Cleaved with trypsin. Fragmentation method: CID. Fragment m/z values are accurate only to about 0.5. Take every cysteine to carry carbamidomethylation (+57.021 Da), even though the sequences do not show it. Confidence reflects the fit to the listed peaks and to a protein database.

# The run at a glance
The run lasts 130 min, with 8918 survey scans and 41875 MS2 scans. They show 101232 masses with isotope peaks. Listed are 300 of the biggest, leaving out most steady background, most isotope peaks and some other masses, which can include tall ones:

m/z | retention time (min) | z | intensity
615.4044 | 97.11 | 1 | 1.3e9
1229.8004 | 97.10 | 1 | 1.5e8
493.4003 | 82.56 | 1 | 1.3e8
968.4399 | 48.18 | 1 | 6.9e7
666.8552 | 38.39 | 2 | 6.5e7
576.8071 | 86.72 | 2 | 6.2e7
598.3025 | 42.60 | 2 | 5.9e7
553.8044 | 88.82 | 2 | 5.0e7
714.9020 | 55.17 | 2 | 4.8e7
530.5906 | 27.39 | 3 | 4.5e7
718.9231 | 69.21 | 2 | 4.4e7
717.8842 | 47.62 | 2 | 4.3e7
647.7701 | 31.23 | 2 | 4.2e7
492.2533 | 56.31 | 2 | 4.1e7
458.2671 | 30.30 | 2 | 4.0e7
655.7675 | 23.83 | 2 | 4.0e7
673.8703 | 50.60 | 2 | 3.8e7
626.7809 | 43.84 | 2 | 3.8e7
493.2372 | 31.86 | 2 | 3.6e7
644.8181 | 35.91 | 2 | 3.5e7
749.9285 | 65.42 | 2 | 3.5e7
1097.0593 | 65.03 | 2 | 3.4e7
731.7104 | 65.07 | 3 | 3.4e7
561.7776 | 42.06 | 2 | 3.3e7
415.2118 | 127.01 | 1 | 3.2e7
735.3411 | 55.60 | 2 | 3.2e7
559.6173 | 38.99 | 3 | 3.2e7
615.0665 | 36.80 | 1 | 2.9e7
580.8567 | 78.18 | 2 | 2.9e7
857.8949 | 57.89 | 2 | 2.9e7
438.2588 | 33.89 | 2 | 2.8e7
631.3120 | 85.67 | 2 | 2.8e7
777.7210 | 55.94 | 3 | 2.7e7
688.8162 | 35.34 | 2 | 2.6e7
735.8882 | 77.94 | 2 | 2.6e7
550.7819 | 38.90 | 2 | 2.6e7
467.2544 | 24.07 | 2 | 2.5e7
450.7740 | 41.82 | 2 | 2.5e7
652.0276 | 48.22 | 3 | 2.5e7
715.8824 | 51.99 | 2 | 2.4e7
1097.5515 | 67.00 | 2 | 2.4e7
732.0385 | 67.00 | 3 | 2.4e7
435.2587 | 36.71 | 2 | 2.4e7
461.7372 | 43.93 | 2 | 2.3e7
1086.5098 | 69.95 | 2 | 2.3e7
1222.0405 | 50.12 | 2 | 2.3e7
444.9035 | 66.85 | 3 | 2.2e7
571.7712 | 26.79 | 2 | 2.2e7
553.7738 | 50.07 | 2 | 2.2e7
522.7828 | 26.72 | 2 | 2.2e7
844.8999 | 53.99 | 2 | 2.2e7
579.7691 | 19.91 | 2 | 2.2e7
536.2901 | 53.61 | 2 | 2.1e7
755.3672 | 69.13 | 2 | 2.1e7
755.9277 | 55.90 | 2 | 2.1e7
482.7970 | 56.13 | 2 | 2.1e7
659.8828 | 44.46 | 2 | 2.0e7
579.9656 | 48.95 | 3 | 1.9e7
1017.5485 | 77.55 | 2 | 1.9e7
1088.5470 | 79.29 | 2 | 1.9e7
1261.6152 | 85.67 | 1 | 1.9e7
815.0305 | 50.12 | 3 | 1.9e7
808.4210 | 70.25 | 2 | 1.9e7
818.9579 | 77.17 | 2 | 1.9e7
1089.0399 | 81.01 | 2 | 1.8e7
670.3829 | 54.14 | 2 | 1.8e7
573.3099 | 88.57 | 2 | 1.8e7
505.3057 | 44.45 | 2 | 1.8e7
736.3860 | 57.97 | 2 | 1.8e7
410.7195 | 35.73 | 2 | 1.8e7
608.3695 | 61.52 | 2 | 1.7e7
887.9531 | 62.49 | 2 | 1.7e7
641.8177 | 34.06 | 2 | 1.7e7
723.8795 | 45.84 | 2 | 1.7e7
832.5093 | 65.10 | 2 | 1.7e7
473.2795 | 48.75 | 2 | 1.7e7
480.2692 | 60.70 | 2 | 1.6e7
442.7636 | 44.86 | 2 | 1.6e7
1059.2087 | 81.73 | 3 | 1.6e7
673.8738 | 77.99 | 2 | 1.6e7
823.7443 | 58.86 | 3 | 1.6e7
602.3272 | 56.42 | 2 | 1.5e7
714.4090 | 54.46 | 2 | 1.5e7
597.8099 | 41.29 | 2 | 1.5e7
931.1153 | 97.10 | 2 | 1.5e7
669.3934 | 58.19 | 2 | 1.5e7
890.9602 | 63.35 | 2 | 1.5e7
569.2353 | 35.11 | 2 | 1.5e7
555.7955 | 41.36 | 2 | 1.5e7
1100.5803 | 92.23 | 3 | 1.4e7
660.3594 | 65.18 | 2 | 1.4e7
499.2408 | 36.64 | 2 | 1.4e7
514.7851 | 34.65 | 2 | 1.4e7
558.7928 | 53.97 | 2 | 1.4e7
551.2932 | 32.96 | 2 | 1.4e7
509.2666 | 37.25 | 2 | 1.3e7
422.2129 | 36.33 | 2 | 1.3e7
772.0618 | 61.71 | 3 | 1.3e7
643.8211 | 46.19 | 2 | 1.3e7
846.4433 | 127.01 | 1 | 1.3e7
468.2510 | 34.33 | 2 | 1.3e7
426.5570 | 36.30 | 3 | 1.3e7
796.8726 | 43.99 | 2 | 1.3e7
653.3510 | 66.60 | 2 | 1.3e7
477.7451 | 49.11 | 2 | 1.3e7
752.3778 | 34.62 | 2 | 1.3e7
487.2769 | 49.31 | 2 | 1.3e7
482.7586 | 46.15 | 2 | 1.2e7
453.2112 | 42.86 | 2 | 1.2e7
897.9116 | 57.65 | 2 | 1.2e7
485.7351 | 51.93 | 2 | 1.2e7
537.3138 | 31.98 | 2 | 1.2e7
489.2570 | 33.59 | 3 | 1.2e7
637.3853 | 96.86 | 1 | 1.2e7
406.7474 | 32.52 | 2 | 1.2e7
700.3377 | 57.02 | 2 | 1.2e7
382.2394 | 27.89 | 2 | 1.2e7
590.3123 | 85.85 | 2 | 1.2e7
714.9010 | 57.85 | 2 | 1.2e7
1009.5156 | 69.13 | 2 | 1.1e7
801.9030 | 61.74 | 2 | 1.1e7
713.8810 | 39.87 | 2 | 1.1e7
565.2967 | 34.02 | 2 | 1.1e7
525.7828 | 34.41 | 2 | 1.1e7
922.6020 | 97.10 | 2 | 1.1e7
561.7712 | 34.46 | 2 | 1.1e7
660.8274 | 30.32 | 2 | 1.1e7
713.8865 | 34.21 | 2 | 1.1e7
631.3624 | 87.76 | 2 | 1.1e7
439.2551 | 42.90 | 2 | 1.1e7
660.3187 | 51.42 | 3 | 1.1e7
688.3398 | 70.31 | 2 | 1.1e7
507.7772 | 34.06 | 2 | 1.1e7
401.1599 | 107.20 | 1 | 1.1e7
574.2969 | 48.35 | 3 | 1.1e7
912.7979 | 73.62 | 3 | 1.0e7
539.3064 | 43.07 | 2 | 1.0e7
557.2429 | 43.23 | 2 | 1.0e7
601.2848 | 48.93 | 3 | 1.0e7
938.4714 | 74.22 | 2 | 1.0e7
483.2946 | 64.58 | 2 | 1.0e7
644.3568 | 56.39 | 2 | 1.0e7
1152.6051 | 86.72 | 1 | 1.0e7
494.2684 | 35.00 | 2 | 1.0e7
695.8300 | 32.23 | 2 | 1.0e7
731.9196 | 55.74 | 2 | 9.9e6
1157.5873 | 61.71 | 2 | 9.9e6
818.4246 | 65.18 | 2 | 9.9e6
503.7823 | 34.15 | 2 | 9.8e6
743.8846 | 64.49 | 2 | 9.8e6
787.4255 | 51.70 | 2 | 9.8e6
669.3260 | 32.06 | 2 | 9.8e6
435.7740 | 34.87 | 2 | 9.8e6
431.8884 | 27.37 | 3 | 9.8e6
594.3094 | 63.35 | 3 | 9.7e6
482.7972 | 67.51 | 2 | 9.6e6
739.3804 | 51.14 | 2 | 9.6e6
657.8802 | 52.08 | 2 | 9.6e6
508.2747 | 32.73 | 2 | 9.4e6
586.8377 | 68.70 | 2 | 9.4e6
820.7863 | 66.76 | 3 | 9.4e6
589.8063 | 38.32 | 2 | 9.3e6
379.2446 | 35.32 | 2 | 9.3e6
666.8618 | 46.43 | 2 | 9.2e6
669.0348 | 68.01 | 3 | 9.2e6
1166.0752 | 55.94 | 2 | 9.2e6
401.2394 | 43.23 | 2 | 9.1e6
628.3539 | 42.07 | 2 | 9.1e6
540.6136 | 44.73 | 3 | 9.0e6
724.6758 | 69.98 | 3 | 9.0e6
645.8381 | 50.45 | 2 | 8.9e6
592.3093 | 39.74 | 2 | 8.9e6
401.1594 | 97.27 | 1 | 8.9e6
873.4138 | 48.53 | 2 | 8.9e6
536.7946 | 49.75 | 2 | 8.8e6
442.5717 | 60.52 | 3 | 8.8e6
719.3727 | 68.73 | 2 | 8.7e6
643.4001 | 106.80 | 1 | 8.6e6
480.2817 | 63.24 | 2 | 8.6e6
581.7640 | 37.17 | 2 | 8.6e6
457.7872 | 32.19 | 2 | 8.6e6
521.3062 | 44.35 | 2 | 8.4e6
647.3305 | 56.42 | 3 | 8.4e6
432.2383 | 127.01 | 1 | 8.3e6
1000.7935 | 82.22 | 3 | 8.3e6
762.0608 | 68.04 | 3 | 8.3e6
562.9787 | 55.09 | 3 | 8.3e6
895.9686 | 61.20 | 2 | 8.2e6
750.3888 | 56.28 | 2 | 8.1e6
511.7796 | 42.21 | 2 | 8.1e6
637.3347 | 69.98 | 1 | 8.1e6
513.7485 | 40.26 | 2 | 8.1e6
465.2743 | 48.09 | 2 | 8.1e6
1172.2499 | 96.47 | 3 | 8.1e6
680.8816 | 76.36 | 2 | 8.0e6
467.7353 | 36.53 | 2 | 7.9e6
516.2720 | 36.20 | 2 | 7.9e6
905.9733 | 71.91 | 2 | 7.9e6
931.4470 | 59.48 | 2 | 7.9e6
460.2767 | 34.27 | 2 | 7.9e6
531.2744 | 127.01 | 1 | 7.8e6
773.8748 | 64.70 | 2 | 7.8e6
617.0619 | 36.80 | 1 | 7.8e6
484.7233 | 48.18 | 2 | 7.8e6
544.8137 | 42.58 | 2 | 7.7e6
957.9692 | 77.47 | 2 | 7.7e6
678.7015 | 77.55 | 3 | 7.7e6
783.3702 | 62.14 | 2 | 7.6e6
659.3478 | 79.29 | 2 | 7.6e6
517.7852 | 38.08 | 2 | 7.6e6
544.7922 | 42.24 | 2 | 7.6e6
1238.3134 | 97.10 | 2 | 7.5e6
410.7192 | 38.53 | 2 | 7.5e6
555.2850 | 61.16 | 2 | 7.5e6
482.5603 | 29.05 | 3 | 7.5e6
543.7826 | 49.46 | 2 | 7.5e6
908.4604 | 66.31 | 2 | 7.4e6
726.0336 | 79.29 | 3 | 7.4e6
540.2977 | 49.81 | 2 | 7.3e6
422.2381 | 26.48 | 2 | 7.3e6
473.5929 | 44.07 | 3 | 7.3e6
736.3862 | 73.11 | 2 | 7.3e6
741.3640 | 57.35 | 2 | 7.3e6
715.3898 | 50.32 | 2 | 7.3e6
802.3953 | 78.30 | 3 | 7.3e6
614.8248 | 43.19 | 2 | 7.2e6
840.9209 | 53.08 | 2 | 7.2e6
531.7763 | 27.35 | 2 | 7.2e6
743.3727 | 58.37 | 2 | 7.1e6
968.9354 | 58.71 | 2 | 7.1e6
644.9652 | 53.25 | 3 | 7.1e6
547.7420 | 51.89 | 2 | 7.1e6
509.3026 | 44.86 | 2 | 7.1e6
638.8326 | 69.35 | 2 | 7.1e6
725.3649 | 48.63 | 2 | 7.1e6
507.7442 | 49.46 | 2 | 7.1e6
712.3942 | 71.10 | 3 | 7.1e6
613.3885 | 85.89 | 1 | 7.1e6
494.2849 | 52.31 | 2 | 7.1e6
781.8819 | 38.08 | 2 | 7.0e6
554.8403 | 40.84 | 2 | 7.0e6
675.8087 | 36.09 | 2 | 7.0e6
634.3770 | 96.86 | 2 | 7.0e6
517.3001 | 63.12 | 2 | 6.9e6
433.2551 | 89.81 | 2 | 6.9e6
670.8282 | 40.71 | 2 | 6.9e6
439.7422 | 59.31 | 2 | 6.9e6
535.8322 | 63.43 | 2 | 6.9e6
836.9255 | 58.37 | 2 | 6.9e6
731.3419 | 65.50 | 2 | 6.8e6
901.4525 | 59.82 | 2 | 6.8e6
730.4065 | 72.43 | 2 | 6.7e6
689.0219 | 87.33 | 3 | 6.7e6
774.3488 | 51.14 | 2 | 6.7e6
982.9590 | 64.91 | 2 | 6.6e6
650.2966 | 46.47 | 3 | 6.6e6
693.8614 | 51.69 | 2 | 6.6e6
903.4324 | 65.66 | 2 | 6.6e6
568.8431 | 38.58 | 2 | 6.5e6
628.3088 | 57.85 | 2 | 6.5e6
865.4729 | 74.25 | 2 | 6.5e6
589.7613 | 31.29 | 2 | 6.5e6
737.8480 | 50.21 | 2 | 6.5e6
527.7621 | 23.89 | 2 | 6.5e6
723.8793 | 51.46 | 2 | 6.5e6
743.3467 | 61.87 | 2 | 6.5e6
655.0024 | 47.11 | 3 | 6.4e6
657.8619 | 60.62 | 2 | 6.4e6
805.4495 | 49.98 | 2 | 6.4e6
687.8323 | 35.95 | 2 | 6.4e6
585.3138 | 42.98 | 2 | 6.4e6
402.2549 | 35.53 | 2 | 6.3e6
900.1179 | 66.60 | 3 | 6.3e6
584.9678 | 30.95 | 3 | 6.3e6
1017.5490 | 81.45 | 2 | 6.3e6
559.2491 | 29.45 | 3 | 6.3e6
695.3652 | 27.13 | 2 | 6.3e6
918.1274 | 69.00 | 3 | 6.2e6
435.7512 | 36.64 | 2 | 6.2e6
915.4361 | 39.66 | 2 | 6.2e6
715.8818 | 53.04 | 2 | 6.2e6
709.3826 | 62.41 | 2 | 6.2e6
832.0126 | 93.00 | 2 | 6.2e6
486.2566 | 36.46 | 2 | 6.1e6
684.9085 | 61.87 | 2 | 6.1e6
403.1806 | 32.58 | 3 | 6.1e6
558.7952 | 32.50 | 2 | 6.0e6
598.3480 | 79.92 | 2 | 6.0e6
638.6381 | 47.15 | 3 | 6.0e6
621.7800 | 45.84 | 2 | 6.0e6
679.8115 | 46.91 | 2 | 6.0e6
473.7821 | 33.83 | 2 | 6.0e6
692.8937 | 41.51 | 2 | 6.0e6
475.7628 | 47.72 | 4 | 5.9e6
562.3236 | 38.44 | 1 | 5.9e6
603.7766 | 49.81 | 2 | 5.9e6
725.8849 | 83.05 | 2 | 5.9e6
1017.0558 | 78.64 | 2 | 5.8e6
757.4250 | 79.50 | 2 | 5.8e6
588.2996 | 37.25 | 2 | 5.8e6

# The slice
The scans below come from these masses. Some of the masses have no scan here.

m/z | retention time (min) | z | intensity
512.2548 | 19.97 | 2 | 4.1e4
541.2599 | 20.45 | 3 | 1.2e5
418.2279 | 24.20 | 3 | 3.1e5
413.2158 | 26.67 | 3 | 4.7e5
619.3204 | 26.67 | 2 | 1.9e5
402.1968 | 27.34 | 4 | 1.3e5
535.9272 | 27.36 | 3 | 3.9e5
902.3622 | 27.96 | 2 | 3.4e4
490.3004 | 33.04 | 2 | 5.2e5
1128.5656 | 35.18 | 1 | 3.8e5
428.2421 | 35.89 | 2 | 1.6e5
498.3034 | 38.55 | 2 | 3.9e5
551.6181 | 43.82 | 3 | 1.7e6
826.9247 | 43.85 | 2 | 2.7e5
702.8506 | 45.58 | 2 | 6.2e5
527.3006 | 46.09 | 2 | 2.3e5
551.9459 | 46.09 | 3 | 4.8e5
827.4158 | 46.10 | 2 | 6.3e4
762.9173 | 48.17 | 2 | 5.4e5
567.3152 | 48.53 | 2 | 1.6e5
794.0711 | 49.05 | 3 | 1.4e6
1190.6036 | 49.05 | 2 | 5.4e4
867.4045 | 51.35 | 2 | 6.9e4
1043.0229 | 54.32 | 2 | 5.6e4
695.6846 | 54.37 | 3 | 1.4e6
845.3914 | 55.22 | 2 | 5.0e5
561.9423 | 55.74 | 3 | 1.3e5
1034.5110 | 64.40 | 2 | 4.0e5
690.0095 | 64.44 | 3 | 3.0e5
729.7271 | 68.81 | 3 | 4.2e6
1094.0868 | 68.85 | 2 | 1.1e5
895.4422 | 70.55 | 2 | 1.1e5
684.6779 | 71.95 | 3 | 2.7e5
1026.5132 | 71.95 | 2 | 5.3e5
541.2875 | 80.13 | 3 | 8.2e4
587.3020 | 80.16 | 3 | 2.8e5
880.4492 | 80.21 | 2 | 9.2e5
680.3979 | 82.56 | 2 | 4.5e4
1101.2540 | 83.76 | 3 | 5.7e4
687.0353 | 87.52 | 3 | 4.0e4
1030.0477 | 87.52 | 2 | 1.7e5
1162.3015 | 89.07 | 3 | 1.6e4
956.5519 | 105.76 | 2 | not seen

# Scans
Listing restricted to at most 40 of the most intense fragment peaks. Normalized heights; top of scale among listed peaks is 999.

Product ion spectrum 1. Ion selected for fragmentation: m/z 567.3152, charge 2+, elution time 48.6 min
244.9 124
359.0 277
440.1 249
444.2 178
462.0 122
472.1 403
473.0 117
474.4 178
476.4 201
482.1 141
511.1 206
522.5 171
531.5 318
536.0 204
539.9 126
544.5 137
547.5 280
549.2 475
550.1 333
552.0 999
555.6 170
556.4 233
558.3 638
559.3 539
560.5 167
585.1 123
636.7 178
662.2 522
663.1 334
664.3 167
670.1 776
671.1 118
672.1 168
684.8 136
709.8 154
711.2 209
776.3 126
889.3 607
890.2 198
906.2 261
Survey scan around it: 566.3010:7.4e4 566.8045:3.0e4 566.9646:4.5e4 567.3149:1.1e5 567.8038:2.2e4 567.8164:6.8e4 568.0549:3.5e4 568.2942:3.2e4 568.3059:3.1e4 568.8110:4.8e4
Putative IDs:
1) LMNIISESVK 0.85
Peak labels:
  244.9 b2+
  359.0 b3+
  444.2 a4+ or y4-H2O+
  462.0 y4+
  472.1 b4+
  473.0 b4+ isotope
  549.2 y5+
  558.3 parent-H2O++
  585.1 b5+
  662.2 y6+
  672.1 b6+
  889.3 y8+
  890.2 y8+ isotope

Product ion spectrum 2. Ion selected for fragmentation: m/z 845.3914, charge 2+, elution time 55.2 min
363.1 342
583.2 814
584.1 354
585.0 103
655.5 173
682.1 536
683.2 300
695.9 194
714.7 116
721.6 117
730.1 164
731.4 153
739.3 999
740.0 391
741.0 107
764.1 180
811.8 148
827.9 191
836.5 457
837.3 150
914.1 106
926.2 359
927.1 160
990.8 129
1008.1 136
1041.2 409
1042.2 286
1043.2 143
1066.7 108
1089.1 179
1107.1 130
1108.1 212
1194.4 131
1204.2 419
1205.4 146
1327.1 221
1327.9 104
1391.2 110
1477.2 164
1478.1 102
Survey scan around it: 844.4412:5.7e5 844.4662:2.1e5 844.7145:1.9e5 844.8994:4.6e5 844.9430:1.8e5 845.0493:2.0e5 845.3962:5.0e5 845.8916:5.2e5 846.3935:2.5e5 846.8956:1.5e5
Putative IDs:
1) LVSWYDN[Deamidated]EVGYSTR 0.98
Peak labels:
  363.1 y3+
  583.2 y5+
  584.1 y5+ isotope
  682.1 y6+
  683.2 y6+ isotope
  695.9 y11++
  730.1 y12-H2O++
  739.3 y12++
  764.1 b6+
  836.5 parent-H2O++
  926.2 y8+
  927.1 y8+ isotope
  1008.1 b8+
  1041.2 y9+
  1042.2 y9+ isotope
  1107.1 b9+
  1204.2 y10+
  1327.1 b11+
  1327.9 b11+ isotope
  1477.2 y12+
  1478.1 y12+ isotope

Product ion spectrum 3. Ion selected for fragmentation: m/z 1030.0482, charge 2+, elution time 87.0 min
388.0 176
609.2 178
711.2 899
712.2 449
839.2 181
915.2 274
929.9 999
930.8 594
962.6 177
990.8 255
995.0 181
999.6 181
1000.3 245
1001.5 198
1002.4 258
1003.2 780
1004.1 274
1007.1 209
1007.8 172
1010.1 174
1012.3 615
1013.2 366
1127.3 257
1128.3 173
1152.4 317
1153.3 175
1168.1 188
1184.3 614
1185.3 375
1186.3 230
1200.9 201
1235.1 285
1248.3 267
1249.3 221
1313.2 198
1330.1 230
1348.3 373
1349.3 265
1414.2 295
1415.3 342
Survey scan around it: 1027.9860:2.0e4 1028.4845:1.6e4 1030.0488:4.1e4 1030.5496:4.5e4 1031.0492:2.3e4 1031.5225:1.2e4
Putative IDs:
1) SLPFTVTEGPDGFPLINVR 0.90
Peak labels:
  388.0 y3+
  711.2 y6+
  712.2 y6+ isotope
  915.2 y8+
  929.9 y17++
  1127.3 y10+
  1128.3 y10+ isotope
  1184.3 y11+
  1185.3 y11+ isotope
  1313.2 y12+
  1348.3 b13+
  1349.3 b13+ isotope
  1414.2 y13+

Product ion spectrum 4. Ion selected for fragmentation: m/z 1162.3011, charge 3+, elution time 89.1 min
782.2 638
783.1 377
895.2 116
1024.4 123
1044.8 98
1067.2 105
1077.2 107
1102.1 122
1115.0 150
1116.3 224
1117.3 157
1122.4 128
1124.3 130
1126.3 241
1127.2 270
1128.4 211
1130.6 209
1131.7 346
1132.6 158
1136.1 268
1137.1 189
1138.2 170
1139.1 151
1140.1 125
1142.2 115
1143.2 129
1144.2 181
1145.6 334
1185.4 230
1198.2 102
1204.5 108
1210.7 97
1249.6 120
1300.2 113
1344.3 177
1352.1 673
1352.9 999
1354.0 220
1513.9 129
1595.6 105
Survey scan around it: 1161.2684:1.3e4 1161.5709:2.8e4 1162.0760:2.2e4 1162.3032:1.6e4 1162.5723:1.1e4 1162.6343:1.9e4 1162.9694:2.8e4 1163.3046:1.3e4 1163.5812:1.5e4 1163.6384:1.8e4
Putative IDs:
1) ALAFVTLNSAKPGLQFIDNSLFAGNLPPELAQK 0.60
Peak labels:
  782.2 y7+
  783.1 y7+ isotope
  895.2 y8+
  1044.8 b20++
  1077.2 y30+++
  1116.3 b11+
  1117.3 b11+ isotope
  1185.4 a12+ or y22++
  1249.6 y23++
  1352.1 b26++
  1513.9 b29++

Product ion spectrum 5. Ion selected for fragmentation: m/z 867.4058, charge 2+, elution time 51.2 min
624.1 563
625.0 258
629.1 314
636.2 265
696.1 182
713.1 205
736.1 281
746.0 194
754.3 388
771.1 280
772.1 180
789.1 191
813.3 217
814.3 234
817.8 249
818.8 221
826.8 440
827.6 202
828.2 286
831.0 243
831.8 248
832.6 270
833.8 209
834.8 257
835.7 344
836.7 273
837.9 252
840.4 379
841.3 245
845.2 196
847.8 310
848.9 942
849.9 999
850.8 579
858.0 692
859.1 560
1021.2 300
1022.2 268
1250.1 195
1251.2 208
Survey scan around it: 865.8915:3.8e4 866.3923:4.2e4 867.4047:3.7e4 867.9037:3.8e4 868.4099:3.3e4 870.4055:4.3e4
Putative IDs:
1) LLEQNDYSFGYDAAK 0.90
Peak labels:
  624.1 y6+
  625.0 y6+ isotope
  696.1 b6-NH3+
  713.1 b6+
  754.3 y13++
  771.1 y7+
  772.1 y7+ isotope
  1021.2 y9+
  1250.1 y11+

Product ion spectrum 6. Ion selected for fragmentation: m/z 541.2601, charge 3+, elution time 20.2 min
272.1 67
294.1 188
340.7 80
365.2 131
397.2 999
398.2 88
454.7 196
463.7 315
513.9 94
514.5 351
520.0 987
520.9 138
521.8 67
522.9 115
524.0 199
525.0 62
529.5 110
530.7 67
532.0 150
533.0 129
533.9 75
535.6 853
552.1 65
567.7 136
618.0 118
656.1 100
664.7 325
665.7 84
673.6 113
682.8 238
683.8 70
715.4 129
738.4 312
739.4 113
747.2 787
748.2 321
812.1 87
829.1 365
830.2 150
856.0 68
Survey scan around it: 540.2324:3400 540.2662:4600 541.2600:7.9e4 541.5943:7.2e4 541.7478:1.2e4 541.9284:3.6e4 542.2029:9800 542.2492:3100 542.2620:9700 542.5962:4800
Putative IDs:
1) KEETPEDLKEEM[Oxidation]K 0.99
Peak labels:
  294.1 y2+
  340.7 y5++ or y8-H2O+++
  397.2 y6++
  454.7 y7++
  552.1 y4+
  567.7 y9++
  664.7 b11++
  682.8 y11++
  738.4 b12++
  747.2 y12++
  829.1 b7+
  830.2 b7+ isotope

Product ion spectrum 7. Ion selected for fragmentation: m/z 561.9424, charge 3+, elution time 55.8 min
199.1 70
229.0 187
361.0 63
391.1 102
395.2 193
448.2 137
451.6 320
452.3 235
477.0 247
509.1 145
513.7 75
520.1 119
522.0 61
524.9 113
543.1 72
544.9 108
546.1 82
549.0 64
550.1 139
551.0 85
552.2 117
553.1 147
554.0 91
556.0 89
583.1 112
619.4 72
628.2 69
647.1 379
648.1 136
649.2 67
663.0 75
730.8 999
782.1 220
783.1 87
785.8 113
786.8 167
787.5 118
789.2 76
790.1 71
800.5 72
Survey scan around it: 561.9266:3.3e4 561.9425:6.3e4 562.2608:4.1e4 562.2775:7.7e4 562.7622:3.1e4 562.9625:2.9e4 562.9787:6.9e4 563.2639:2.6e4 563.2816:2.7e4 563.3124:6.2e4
Putative IDs:
1) RPPGYAFIDFEDTR 0.90
Peak labels:
  391.1 y3+
  395.2 b7++
  448.2 y7++
  451.6 b8++
  509.1 b9++
  520.1 y4+
  522.0 y8++
  543.1 a5+
  553.1 b5-H2O+
  556.0 parent-H2O+++
  583.1 b10++
  647.1 b11++
  782.1 y6+
  783.1 y6+ isotope
  789.2 b7+

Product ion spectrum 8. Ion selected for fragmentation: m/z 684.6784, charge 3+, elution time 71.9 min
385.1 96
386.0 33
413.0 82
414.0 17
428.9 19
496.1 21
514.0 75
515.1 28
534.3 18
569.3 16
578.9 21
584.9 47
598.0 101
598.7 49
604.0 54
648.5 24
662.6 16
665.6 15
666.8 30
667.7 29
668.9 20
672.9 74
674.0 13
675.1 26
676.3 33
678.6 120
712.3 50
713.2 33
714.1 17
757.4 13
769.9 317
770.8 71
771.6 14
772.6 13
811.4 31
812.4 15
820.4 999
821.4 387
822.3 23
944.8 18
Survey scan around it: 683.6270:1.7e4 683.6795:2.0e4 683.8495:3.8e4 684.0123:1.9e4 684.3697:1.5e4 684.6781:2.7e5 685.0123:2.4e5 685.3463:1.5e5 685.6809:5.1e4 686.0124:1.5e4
Putative IDs:
1) [Gln->pyro-Glu]-QMGLTDQDIVALSGGHTLGR 0.90
Peak labels:
  385.1 a4+
  413.0 b4+
  414.0 b4+ isotope
  496.1 b5-H2O+
  598.0 y18-H2O+++
  648.5 y13++
  678.6 b13++
  712.3 y14++
  769.9 y15++
  820.4 y16++

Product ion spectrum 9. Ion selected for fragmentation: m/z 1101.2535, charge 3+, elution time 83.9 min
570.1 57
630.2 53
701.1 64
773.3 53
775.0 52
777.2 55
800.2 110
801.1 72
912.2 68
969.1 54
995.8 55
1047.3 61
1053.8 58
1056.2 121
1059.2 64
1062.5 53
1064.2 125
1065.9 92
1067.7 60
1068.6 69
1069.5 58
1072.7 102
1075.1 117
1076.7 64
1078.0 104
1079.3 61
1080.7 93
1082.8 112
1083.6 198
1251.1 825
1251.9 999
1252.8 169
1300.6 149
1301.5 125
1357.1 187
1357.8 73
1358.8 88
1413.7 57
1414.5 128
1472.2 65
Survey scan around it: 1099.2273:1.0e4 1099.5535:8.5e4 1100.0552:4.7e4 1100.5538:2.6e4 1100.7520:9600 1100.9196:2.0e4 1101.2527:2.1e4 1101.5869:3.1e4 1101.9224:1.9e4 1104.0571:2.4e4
Putative IDs:
1) ALKENKDLGADNGLIGQFGVGFYSAFLVAER at M+2 0.45
Peak labels:
  630.2 y11++
  777.2 b15++
  1064.2 y20-H2O++
  1251.1 y24++
  1357.1 b26++
  1358.8 y12+
  1413.7 b27++

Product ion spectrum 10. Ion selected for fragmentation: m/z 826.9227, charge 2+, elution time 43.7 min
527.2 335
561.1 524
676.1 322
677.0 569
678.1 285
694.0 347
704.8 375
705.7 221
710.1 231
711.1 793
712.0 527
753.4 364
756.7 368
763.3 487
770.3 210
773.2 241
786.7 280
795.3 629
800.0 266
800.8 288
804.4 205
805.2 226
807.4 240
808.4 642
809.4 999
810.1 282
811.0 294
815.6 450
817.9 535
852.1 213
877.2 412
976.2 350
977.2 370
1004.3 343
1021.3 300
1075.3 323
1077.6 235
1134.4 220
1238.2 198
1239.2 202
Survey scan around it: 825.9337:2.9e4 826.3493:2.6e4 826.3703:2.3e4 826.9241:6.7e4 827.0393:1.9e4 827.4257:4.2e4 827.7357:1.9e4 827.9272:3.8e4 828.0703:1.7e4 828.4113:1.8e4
Putative IDs:
1) FPGLYVVNSDGSNKR 0.99
Peak labels:
  561.1 y5+
  676.1 y6+
  677.0 b6+
  678.1 b6+ isotope
  704.8 y13++
  753.4 y14++
  763.3 y7+
  817.9 parent-H2O++
  877.2 y8+
  976.2 y9+
  977.2 b9+
  1075.3 y10+
  1238.2 y11+

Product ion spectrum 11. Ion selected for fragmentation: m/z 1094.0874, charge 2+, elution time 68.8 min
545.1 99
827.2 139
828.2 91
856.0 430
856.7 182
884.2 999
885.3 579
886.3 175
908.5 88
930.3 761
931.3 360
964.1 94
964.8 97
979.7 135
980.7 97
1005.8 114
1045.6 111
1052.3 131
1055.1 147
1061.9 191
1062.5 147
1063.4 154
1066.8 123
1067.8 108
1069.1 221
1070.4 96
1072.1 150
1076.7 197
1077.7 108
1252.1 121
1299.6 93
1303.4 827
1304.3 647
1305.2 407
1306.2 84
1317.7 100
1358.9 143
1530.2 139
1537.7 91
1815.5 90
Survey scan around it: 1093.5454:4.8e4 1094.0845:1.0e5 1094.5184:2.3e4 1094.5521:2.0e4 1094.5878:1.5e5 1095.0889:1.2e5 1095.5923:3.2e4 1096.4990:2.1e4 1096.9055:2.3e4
Putative IDs:
1) FITDVGATINRDPEIGDLLK 0.90
Peak labels:
  545.1 y5+
  856.0 y16++
  884.2 y8+
  885.3 y8+ isotope
  964.1 y18++
  1303.4 b12+
  1304.3 b12+ isotope
  1537.7 y14-NH3+

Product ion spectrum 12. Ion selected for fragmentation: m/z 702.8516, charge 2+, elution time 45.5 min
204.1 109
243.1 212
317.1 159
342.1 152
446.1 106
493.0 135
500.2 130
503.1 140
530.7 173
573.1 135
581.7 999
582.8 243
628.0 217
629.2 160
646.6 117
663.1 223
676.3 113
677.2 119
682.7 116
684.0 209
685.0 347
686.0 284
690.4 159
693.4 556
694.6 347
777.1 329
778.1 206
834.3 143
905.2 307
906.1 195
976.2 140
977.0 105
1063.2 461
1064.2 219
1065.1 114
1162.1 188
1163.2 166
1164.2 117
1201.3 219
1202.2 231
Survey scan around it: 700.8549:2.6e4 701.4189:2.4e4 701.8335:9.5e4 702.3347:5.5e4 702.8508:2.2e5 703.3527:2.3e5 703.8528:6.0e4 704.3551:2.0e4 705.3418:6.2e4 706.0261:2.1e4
Putative IDs:
1) IEVSAQNCWIGK 0.99
Peak labels:
  204.1 y2+
  317.1 y3+
  342.1 b3+
  500.2 b5+
  503.1 y4+
  581.7 y10++
  628.0 b6+
  663.1 y5+
  693.4 parent-H2O++
  694.6 parent-NH3++
  777.1 y6+
  778.1 y6+ isotope
  905.2 y7+
  906.1 y7+ isotope
  976.2 y8+
  977.0 y8+ isotope
  1063.2 y9+
  1064.2 y9+ isotope
  1162.1 y10+
  1163.2 y10+ isotope
  1201.3 b10+

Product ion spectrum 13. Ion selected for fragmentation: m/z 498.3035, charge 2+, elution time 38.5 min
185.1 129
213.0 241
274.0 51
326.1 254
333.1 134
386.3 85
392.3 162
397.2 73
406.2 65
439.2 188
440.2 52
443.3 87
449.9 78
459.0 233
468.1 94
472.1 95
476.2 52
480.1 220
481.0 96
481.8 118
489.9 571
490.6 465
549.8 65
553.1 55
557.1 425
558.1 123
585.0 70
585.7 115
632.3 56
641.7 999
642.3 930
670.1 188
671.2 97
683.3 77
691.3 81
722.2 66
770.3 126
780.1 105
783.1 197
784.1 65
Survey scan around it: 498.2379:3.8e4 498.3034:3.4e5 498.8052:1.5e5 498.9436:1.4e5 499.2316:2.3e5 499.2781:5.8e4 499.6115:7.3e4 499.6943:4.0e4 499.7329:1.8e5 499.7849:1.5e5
Putative IDs:
1) VLILGGGPNR 0.80
Peak labels:
  185.1 a2+
  213.0 b2+
  326.1 b3+
  392.3 y8++
  439.2 b4+
  440.2 b4+ isotope
  553.1 b6+
  557.1 y6+
  558.1 y6+ isotope

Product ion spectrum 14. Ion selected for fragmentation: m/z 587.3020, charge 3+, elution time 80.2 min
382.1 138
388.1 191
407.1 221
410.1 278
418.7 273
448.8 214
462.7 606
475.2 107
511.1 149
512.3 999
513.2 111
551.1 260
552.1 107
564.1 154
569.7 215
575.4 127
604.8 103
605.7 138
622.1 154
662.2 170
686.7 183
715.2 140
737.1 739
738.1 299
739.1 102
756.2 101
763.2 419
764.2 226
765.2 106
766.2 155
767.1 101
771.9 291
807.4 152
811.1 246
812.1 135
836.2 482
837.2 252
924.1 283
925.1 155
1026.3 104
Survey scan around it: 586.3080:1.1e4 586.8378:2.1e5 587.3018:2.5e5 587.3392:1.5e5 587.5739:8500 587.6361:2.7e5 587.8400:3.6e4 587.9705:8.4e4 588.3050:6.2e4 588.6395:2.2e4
Putative IDs:
1) FTSAFQEIVDAYGIAK 0.99
Peak labels:
  388.1 y4+
  407.1 b4+
  418.7 y8++
  462.7 b8++
  475.2 y9++
  512.3 b9++
  551.1 y5+
  552.1 y5+ isotope
  569.7 b10++
  622.1 y6+
  686.7 b12++
  715.2 b13++
  737.1 y7+
  738.1 y7+ isotope
  756.2 y14++
  763.2 b14-H2O++ or b14-NH3++
  771.9 b14++
  807.4 b15++
  811.1 b7+
  812.1 b7+ isotope
  836.2 y8+
  837.2 y8+ isotope
  924.1 b8+
  925.1 b8+ isotope

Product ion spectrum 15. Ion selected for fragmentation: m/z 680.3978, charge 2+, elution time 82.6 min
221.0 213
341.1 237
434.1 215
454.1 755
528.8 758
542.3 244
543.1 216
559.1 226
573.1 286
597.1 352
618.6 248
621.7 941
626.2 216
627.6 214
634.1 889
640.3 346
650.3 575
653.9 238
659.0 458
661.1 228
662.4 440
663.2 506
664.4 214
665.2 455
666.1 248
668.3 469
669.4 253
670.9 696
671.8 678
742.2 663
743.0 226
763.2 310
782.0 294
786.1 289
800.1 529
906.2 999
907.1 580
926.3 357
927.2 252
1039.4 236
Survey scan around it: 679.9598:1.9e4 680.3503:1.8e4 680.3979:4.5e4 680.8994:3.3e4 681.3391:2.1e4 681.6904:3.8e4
Putative IDs:
1) IAGLVPVLYISQS 0.90
Peak labels:
  434.1 y4+
  454.1 b5+
  597.1 y5+
  650.3 b7+
  763.2 b8+
  906.2 y8+
  907.1 y8+ isotope
  926.3 b9+
  927.2 b9+ isotope
  1039.4 b10+

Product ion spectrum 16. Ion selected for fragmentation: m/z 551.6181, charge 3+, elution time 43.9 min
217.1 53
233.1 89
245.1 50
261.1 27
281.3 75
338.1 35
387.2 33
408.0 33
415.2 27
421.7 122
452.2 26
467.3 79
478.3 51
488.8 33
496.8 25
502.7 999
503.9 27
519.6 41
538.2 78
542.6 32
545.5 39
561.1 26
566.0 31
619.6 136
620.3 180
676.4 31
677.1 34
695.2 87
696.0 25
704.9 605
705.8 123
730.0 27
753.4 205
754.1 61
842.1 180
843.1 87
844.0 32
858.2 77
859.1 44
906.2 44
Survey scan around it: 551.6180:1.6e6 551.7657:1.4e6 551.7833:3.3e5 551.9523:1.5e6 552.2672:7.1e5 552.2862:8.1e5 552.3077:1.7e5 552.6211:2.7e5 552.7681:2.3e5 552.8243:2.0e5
Putative IDs:
1) FPGLYVVNSDGSNKR 0.99
Peak labels:
  217.1 a2+
  245.1 b2+
  415.2 b4+
  488.8 y9++
  502.7 y14+++
  619.6 y11++
  704.9 y13++
  753.4 y14++

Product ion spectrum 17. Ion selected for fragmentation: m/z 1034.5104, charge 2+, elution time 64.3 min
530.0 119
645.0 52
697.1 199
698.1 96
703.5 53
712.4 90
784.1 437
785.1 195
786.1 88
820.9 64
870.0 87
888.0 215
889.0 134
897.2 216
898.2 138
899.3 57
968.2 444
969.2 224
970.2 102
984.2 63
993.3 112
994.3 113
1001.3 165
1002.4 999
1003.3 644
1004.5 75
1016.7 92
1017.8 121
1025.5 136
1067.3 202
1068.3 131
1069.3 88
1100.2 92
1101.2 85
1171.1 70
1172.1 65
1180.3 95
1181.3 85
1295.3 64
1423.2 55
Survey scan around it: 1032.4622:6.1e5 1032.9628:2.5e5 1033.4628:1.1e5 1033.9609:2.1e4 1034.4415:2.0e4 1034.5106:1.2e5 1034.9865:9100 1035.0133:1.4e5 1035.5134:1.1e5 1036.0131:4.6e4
Putative IDs:
1) [Gln->pyro-Glu]-QM[Oxidation]GLTDQDIVALSGGHTLGR 0.90
Peak labels:
  530.0 b5+
  645.0 b6+
  697.1 y7+
  698.1 y7+ isotope
  712.4 y14++
  784.1 y8+
  785.1 y8+ isotope
  870.0 b8-H2O+
  888.0 b8+
  889.0 b8+ isotope
  897.2 y9+
  898.2 y9+ isotope
  968.2 y10+
  969.2 y10+ isotope
  984.2 b9-NH3+
  1001.3 b9+
  1025.5 parent-H2O++
  1067.3 y11+
  1068.3 y11+ isotope
  1100.2 b10+
  1171.1 b11+
  1180.3 y12+
  1181.3 y12+ isotope
  1295.3 y13+

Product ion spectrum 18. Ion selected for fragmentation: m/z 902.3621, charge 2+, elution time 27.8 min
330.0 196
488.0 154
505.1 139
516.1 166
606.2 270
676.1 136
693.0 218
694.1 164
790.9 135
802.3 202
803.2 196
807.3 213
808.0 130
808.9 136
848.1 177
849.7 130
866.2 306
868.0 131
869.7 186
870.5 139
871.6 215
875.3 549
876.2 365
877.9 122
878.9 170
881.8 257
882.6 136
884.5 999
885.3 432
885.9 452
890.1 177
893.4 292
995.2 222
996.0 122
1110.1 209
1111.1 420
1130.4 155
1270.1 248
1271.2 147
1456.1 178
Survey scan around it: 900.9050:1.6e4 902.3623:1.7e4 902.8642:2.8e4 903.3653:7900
Putative IDs:
1) EAM[Oxidation]WCDSTNSTTEAGK 0.99
Peak labels:
  330.0 b3-H2O+
  488.0 y5-NH3+
  505.1 y5+
  516.1 b4-H2O+
  606.2 y6+
  676.1 y7-NH3+ or b5-H2O+
  693.0 y7+
  790.9 b6-H2O+
  802.3 y14++
  807.3 y8+
  808.9 b6+
  868.0 a7+
  877.9 b7-H2O+
  890.1 y9-H2O+
  893.4 parent-H2O++
  995.2 y10+
  996.0 y10+ isotope
  1110.1 y11+
  1111.1 b9+
  1270.1 y12+
  1271.2 y12+ isotope
  1456.1 y13+

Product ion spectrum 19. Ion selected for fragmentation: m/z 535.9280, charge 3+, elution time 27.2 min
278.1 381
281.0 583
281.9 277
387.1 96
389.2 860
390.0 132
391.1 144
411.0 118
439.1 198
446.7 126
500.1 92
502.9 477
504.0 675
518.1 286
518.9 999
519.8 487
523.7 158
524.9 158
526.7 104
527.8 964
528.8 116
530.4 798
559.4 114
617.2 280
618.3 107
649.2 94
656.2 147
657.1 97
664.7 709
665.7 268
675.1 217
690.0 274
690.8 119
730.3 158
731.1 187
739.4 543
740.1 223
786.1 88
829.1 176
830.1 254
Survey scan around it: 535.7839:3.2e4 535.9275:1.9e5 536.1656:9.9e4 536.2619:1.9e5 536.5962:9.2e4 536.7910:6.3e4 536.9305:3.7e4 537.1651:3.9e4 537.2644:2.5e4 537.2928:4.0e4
Compared with scan 6, the neutral mass is about 16.00 Da lighter. The peaks in common include that scan's b11++. Moved by the same mass, divided by the ion's charge: that scan's y2+ to 278.1, y6++ to 389.2, y7++ to 446.7, y11++ to 675.1, y12++ to 739.4.
Putative IDs:
1) KEETPEDLKEEMK 0.99
Peak labels:
  278.1 y2+
  387.1 b3+
  389.2 y6++
  446.7 y7++
  518.1 y4-H2O+
  664.7 b11++
  675.1 y11++
  730.3 b12++ or y12-H2O++
  739.4 y12++

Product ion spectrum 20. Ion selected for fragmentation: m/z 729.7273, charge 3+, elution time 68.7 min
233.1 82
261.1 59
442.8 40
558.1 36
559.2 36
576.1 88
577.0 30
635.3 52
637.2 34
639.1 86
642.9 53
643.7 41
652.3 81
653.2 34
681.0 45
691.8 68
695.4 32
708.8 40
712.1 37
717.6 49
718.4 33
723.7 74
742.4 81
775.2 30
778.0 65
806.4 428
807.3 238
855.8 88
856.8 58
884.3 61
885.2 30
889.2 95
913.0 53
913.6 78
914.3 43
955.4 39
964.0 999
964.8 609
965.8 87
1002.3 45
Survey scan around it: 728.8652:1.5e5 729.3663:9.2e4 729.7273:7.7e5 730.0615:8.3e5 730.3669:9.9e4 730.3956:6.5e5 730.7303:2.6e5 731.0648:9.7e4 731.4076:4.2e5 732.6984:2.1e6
The same neutral mass as scan 11, in a different charge state and at about the same time. Shared peaks include scan 11's y8+, y16++ and y18++.
Putative IDs:
1) FITDVGATINRDPEIGDLLK 0.99
Peak labels:
  233.1 a2+
  261.1 b2+
  442.8 y8++
  558.1 b5-H2O+
  576.1 b5+
  577.0 b5+ isotope
  635.3 y11++
  652.3 b12++
  723.7 parent-H2O+++
  742.4 y13++
  778.0 y14++
  806.4 y15++
  855.8 y16++
  884.3 y8+
  885.2 y8+ isotope
  913.6 y17++
  964.0 y18++

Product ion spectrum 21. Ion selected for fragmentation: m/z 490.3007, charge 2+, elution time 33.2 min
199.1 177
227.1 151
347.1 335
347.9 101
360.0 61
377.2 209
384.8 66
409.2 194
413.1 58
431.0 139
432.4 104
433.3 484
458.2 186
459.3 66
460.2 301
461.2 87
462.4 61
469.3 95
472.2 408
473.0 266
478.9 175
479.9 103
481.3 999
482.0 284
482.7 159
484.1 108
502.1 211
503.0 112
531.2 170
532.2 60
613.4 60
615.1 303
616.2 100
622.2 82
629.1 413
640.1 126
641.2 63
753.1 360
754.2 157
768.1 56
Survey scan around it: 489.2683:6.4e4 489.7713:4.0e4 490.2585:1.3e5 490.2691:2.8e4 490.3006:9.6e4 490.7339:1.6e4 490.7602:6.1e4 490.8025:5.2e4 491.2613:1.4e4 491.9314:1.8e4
Putative IDs:
1) LLLEVAGHK 0.60
Peak labels:
  199.1 a2+
  227.1 b2+
  377.2 y7++
  481.3 parent-H2O++
  622.2 y6-H2O+ or b6-NH3+
  640.1 y6+
  641.2 y6+ isotope
  753.1 y7+
  754.2 y7+ isotope

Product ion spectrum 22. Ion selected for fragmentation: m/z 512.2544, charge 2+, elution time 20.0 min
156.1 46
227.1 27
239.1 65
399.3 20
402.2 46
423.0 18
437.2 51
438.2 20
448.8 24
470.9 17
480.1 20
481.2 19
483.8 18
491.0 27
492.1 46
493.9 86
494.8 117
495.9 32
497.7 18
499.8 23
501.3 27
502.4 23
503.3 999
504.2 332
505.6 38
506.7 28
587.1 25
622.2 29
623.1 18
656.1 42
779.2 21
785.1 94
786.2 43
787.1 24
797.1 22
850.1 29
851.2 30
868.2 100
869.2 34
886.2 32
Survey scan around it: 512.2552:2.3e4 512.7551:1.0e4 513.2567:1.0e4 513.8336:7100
Putative IDs:
1) HTYGQPLAH 0.99
Peak labels:
  156.1 y1+
  227.1 y2+
  239.1 b2+
  402.2 b3+
  437.2 y4+
  438.2 y4+ isotope
  503.3 parent-H2O++
  587.1 b5+
  622.2 y6+
  779.2 b7-H2O+
  785.1 y7+
  786.2 y7+ isotope
  797.1 b7+
  851.2 b8-NH3+
  868.2 b8+
  869.2 b8+ isotope

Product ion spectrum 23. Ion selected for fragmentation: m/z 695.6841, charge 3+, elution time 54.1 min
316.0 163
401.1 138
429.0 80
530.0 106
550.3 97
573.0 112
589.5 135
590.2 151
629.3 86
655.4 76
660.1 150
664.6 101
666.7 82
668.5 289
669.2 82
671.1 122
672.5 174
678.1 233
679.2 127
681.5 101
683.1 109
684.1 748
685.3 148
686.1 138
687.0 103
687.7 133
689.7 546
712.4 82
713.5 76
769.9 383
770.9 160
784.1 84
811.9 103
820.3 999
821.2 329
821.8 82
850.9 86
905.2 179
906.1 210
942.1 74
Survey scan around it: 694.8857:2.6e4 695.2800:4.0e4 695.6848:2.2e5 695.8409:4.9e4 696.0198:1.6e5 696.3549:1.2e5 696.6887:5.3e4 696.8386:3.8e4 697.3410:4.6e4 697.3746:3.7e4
Putative IDs:
1) QM[Oxidation]GLTDQDIVALSGGHTLGR 0.90
Peak labels:
  550.3 b10-H2O++
  689.7 parent-H2O+++
  712.4 y14++
  769.9 y15++
  820.3 b16++ or y16++
  905.2 b8+ or y18++

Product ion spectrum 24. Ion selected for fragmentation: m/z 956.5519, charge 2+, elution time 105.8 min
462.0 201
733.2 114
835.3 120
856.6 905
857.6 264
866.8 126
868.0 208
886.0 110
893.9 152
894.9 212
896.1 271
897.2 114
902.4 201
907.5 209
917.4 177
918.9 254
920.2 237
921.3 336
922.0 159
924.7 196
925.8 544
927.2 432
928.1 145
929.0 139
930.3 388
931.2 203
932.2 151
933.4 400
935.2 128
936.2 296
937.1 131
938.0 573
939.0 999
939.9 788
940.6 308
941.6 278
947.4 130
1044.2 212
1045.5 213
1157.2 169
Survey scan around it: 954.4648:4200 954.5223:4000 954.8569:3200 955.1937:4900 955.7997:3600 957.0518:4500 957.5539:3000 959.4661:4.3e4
Putative IDs:
1) ISPADGTLIGWILLSSLR 0.45
Peak labels:
  462.0 y4+
  856.6 y16++
  947.4 parent-H2O++
  1044.2 y9+

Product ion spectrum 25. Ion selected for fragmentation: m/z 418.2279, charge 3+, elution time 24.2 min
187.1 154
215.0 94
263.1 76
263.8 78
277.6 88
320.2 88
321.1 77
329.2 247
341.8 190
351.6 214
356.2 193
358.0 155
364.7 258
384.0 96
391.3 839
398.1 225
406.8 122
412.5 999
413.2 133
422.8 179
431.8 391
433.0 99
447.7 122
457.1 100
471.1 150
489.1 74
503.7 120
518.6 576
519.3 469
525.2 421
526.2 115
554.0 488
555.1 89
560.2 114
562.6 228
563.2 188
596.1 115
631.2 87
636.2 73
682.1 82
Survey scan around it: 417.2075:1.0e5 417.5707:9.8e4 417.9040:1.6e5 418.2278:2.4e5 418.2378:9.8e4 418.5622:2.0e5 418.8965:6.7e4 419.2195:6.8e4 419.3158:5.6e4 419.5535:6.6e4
Putative IDs:
1) KFDEHAPPLAK 0.99
Peak labels:
  263.1 y5++
  320.2 b5-H2O++
  329.2 b5++
  364.7 b6++
  391.3 b3+
  413.2 b7++
  431.8 y8++
  489.1 y9++
  518.6 b9++
  525.2 y5+
  526.2 y5+ isotope
  554.0 b10++
  562.6 y10++
  596.1 y6+

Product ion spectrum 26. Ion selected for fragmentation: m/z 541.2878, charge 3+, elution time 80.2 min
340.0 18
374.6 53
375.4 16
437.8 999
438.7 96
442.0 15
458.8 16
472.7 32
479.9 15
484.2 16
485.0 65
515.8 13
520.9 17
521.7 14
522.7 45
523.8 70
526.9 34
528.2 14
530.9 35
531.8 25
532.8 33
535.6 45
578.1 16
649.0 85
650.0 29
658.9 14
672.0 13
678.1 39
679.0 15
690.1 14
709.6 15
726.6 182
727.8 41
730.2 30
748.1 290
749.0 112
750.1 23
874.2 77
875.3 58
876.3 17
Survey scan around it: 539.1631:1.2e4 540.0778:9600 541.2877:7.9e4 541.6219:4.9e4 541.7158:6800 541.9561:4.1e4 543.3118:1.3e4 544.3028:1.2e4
Putative IDs:
1) GLYDEAVPVFDVLGK 0.90
Peak labels:
  374.6 b7++
  437.8 y8++
  472.7 b9++
  522.7 y10++
  649.0 b6+
  650.0 b6+ isotope
  678.1 y6+
  679.0 y6+ isotope
  726.6 y13++
  748.1 b7+
  749.0 b7+ isotope
  874.2 y8+

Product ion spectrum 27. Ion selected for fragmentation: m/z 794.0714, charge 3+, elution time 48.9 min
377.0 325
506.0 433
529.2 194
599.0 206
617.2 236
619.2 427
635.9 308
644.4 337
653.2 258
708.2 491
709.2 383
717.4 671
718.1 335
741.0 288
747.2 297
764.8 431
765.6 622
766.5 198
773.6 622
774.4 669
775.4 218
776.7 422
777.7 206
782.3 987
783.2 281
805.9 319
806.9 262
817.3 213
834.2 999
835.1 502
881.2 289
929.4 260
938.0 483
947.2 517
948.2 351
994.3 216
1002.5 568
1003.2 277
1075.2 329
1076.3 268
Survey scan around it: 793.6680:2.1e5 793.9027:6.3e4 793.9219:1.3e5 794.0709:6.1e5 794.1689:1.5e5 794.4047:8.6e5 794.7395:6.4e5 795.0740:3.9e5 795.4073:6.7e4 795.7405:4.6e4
Putative IDs:
1) QLLLHPESDNSAQLSQIETEK 0.90
Peak labels:
  377.0 y3+
  506.0 y4+
  617.2 y11++
  619.2 y5+
  653.2 b12++
  717.4 b13++
  747.2 y6+
  773.6 b14++
  817.3 b15++
  834.2 y7+
  835.1 y7+ isotope
  881.2 b16++
  938.0 b17++
  947.2 y8+
  948.2 y8+ isotope
  1002.5 b18++
  1075.2 y9+
  1076.3 y9+ isotope

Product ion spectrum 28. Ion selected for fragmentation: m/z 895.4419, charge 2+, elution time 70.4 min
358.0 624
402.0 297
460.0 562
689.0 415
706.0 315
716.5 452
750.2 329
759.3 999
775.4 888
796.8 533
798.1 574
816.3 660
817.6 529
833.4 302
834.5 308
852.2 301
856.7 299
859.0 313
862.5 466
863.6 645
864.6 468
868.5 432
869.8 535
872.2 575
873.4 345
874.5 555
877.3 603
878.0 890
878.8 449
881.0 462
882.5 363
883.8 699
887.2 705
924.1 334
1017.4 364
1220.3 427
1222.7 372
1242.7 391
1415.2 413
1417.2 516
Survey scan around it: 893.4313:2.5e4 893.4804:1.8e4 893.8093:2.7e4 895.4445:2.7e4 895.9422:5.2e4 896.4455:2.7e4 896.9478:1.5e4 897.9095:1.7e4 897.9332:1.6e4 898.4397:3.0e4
Putative IDs:
1) SANPTVDDWVGVFSPAK 0.90
Peak labels:
  402.0 y4+
  759.3 y14++
  816.3 y15++
  852.2 y16++

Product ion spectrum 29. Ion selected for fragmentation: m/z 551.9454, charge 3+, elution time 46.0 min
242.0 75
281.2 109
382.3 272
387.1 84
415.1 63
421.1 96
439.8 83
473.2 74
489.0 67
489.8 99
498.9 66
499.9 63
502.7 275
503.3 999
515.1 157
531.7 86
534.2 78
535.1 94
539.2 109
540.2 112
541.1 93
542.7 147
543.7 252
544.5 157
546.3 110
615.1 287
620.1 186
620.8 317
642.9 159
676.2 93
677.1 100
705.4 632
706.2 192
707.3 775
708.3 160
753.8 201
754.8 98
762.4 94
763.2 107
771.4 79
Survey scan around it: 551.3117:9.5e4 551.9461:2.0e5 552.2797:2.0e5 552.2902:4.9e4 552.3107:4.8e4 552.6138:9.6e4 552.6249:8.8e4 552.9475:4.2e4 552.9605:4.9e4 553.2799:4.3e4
Putative IDs:
1) FPGLYVVN[Deamidated]SDGSNKR 0.95
Peak labels:
  382.3 y7++
  415.1 b4+
  439.8 y8++
  503.3 y14+++
  546.3 parent-H2O+++
  620.8 y11++
  676.2 y6+ or b13++
  677.1 y12++ or b6+
  705.4 y13++
  753.8 y14++
  763.2 y7+

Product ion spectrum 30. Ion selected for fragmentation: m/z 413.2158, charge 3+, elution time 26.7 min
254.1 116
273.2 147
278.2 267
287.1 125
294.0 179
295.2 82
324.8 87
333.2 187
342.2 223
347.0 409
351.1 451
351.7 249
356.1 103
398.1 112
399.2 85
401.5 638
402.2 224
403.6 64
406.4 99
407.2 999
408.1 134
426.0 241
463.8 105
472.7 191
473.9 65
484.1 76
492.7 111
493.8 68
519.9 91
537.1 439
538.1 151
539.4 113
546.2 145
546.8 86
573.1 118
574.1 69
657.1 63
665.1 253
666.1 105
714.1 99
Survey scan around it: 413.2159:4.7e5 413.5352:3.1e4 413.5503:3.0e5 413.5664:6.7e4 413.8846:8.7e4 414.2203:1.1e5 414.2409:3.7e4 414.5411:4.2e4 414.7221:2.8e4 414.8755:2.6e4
Putative IDs:
1) RPATFQQDFK 0.99
Peak labels:
  254.1 b2+
  278.2 b5-H2O++
  287.1 b5++
  294.0 y2+
  333.2 y5++
  342.2 b6-H2O++
  351.1 b6++
  426.0 b4+
  463.8 b8-H2O++
  472.7 b8++
  492.7 y8++
  537.1 y4+
  538.1 y4+ isotope
  546.2 b9++
  573.1 b5+
  665.1 y5+
  666.1 y5+ isotope

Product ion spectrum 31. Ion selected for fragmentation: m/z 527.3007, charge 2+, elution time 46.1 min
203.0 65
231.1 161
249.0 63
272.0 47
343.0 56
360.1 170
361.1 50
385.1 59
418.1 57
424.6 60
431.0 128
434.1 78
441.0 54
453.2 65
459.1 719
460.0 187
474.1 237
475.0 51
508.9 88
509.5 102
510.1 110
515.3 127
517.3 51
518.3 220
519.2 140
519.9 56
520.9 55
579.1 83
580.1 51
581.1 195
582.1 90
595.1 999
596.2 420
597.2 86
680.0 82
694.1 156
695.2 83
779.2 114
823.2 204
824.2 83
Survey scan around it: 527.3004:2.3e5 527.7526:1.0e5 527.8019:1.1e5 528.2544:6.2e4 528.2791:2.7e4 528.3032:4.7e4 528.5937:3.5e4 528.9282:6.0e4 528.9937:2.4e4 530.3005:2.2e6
Putative IDs:
1) TEEVPLPLR 0.95
Peak labels:
  203.0 a2+
  231.1 b2+
  360.1 b3+
  361.1 b3+ isotope
  385.1 y3+
  441.0 b4-H2O+
  459.1 b4+
  460.0 b4+ isotope
  518.3 parent-H2O++
  595.1 y5+
  596.2 y5+ isotope
  694.1 y6+
  695.2 y6+ isotope
  823.2 y7+
  824.2 y7+ isotope

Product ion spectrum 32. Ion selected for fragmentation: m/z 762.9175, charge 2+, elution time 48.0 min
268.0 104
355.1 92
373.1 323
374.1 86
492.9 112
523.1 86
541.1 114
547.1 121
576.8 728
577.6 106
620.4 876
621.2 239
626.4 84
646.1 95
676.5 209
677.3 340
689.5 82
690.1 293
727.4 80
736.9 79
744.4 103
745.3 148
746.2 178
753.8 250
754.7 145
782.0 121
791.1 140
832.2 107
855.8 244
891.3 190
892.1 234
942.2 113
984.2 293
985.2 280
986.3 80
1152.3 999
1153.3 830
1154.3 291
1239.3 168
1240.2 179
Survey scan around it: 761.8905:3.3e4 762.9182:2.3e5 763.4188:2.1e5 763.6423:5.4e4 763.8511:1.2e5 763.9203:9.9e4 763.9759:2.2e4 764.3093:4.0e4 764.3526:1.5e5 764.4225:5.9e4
Putative IDs:
1) ATISPAPQLVEAAEK 0.99
Peak labels:
  268.0 b3-H2O+
  355.1 b4-H2O+
  373.1 b4+
  374.1 b4+ isotope
  492.9 y9++
  523.1 b6-H2O+
  541.1 b6+
  547.1 y5+
  576.8 y11++
  620.4 y12++
  646.1 y6+
  677.3 y13++
  727.4 y14++
  753.8 parent-H2O++
  984.2 y9+
  1152.3 y11+
  1153.3 y11+ isotope
  1239.3 y12+

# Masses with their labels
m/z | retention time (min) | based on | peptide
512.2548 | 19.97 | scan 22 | HTYGQPLAH
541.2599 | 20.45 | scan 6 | KEETPEDLKEEM[Oxidation]K
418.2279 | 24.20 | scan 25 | KFDEHAPPLAK
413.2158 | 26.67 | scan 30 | RPATFQQDFK
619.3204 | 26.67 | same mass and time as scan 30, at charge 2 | RPATFQQDFK
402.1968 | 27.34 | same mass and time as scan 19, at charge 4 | KEETPEDLKEEMK
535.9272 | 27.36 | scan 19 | KEETPEDLKEEMK
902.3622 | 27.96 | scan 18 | EAM[Oxidation]WCDSTNSTTEAGK
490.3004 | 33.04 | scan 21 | LLLEVAGHK (uncertain)
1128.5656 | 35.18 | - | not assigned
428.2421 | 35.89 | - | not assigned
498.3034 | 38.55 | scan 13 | VLILGGGPNR (uncertain)
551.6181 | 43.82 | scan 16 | FPGLYVVNSDGSNKR
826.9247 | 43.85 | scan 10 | FPGLYVVNSDGSNKR
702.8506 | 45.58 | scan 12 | IEVSAQNCWIGK
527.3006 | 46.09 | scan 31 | TEEVPLPLR
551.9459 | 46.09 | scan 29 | FPGLYVVN[Deamidated]SDGSNKR
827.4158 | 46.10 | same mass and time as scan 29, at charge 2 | FPGLYVVN[Deamidated]SDGSNKR
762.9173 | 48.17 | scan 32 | ATISPAPQLVEAAEK
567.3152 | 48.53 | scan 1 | LMNIISESVK
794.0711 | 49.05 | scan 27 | QLLLHPESDNSAQLSQIETEK
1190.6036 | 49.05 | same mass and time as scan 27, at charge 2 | QLLLHPESDNSAQLSQIETEK
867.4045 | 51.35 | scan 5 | LLEQNDYSFGYDAAK
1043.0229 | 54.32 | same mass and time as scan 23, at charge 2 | QM[Oxidation]GLTDQDIVALSGGHTLGR
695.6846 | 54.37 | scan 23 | QM[Oxidation]GLTDQDIVALSGGHTLGR
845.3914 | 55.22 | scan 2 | LVSWYDN[Deamidated]EVGYSTR
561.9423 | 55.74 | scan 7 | RPPGYAFIDFEDTR
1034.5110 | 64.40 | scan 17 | [Gln->pyro-Glu]-QM[Oxidation]GLTDQDIVALSGGHTLGR
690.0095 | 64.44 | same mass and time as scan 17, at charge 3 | [Gln->pyro-Glu]-QM[Oxidation]GLTDQDIVALSGGHTLGR
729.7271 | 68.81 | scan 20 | FITDVGATINRDPEIGDLLK
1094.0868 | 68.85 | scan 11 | FITDVGATINRDPEIGDLLK
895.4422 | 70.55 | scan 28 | SANPTVDDWVGVFSPAK
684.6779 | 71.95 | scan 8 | [Gln->pyro-Glu]-QMGLTDQDIVALSGGHTLGR
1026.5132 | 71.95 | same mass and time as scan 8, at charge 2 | [Gln->pyro-Glu]-QMGLTDQDIVALSGGHTLGR
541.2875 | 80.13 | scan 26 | GLYDEAVPVFDVLGK
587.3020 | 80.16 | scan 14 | FTSAFQEIVDAYGIAK
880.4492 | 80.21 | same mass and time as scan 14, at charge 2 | FTSAFQEIVDAYGIAK
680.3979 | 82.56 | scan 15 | IAGLVPVLYISQS
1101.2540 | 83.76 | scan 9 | ALKENKDLGADNGLIGQFGVGFYSAFLVAER at M+2 (only a guess)
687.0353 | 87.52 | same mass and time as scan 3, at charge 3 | SLPFTVTEGPDGFPLINVR
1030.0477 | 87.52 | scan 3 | SLPFTVTEGPDGFPLINVR
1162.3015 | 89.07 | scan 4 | ALAFVTLNSAKPGLQFIDNSLFAGNLPPELAQK (uncertain)
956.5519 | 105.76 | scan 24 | ISPADGTLIGWILLSSLR (only a guess)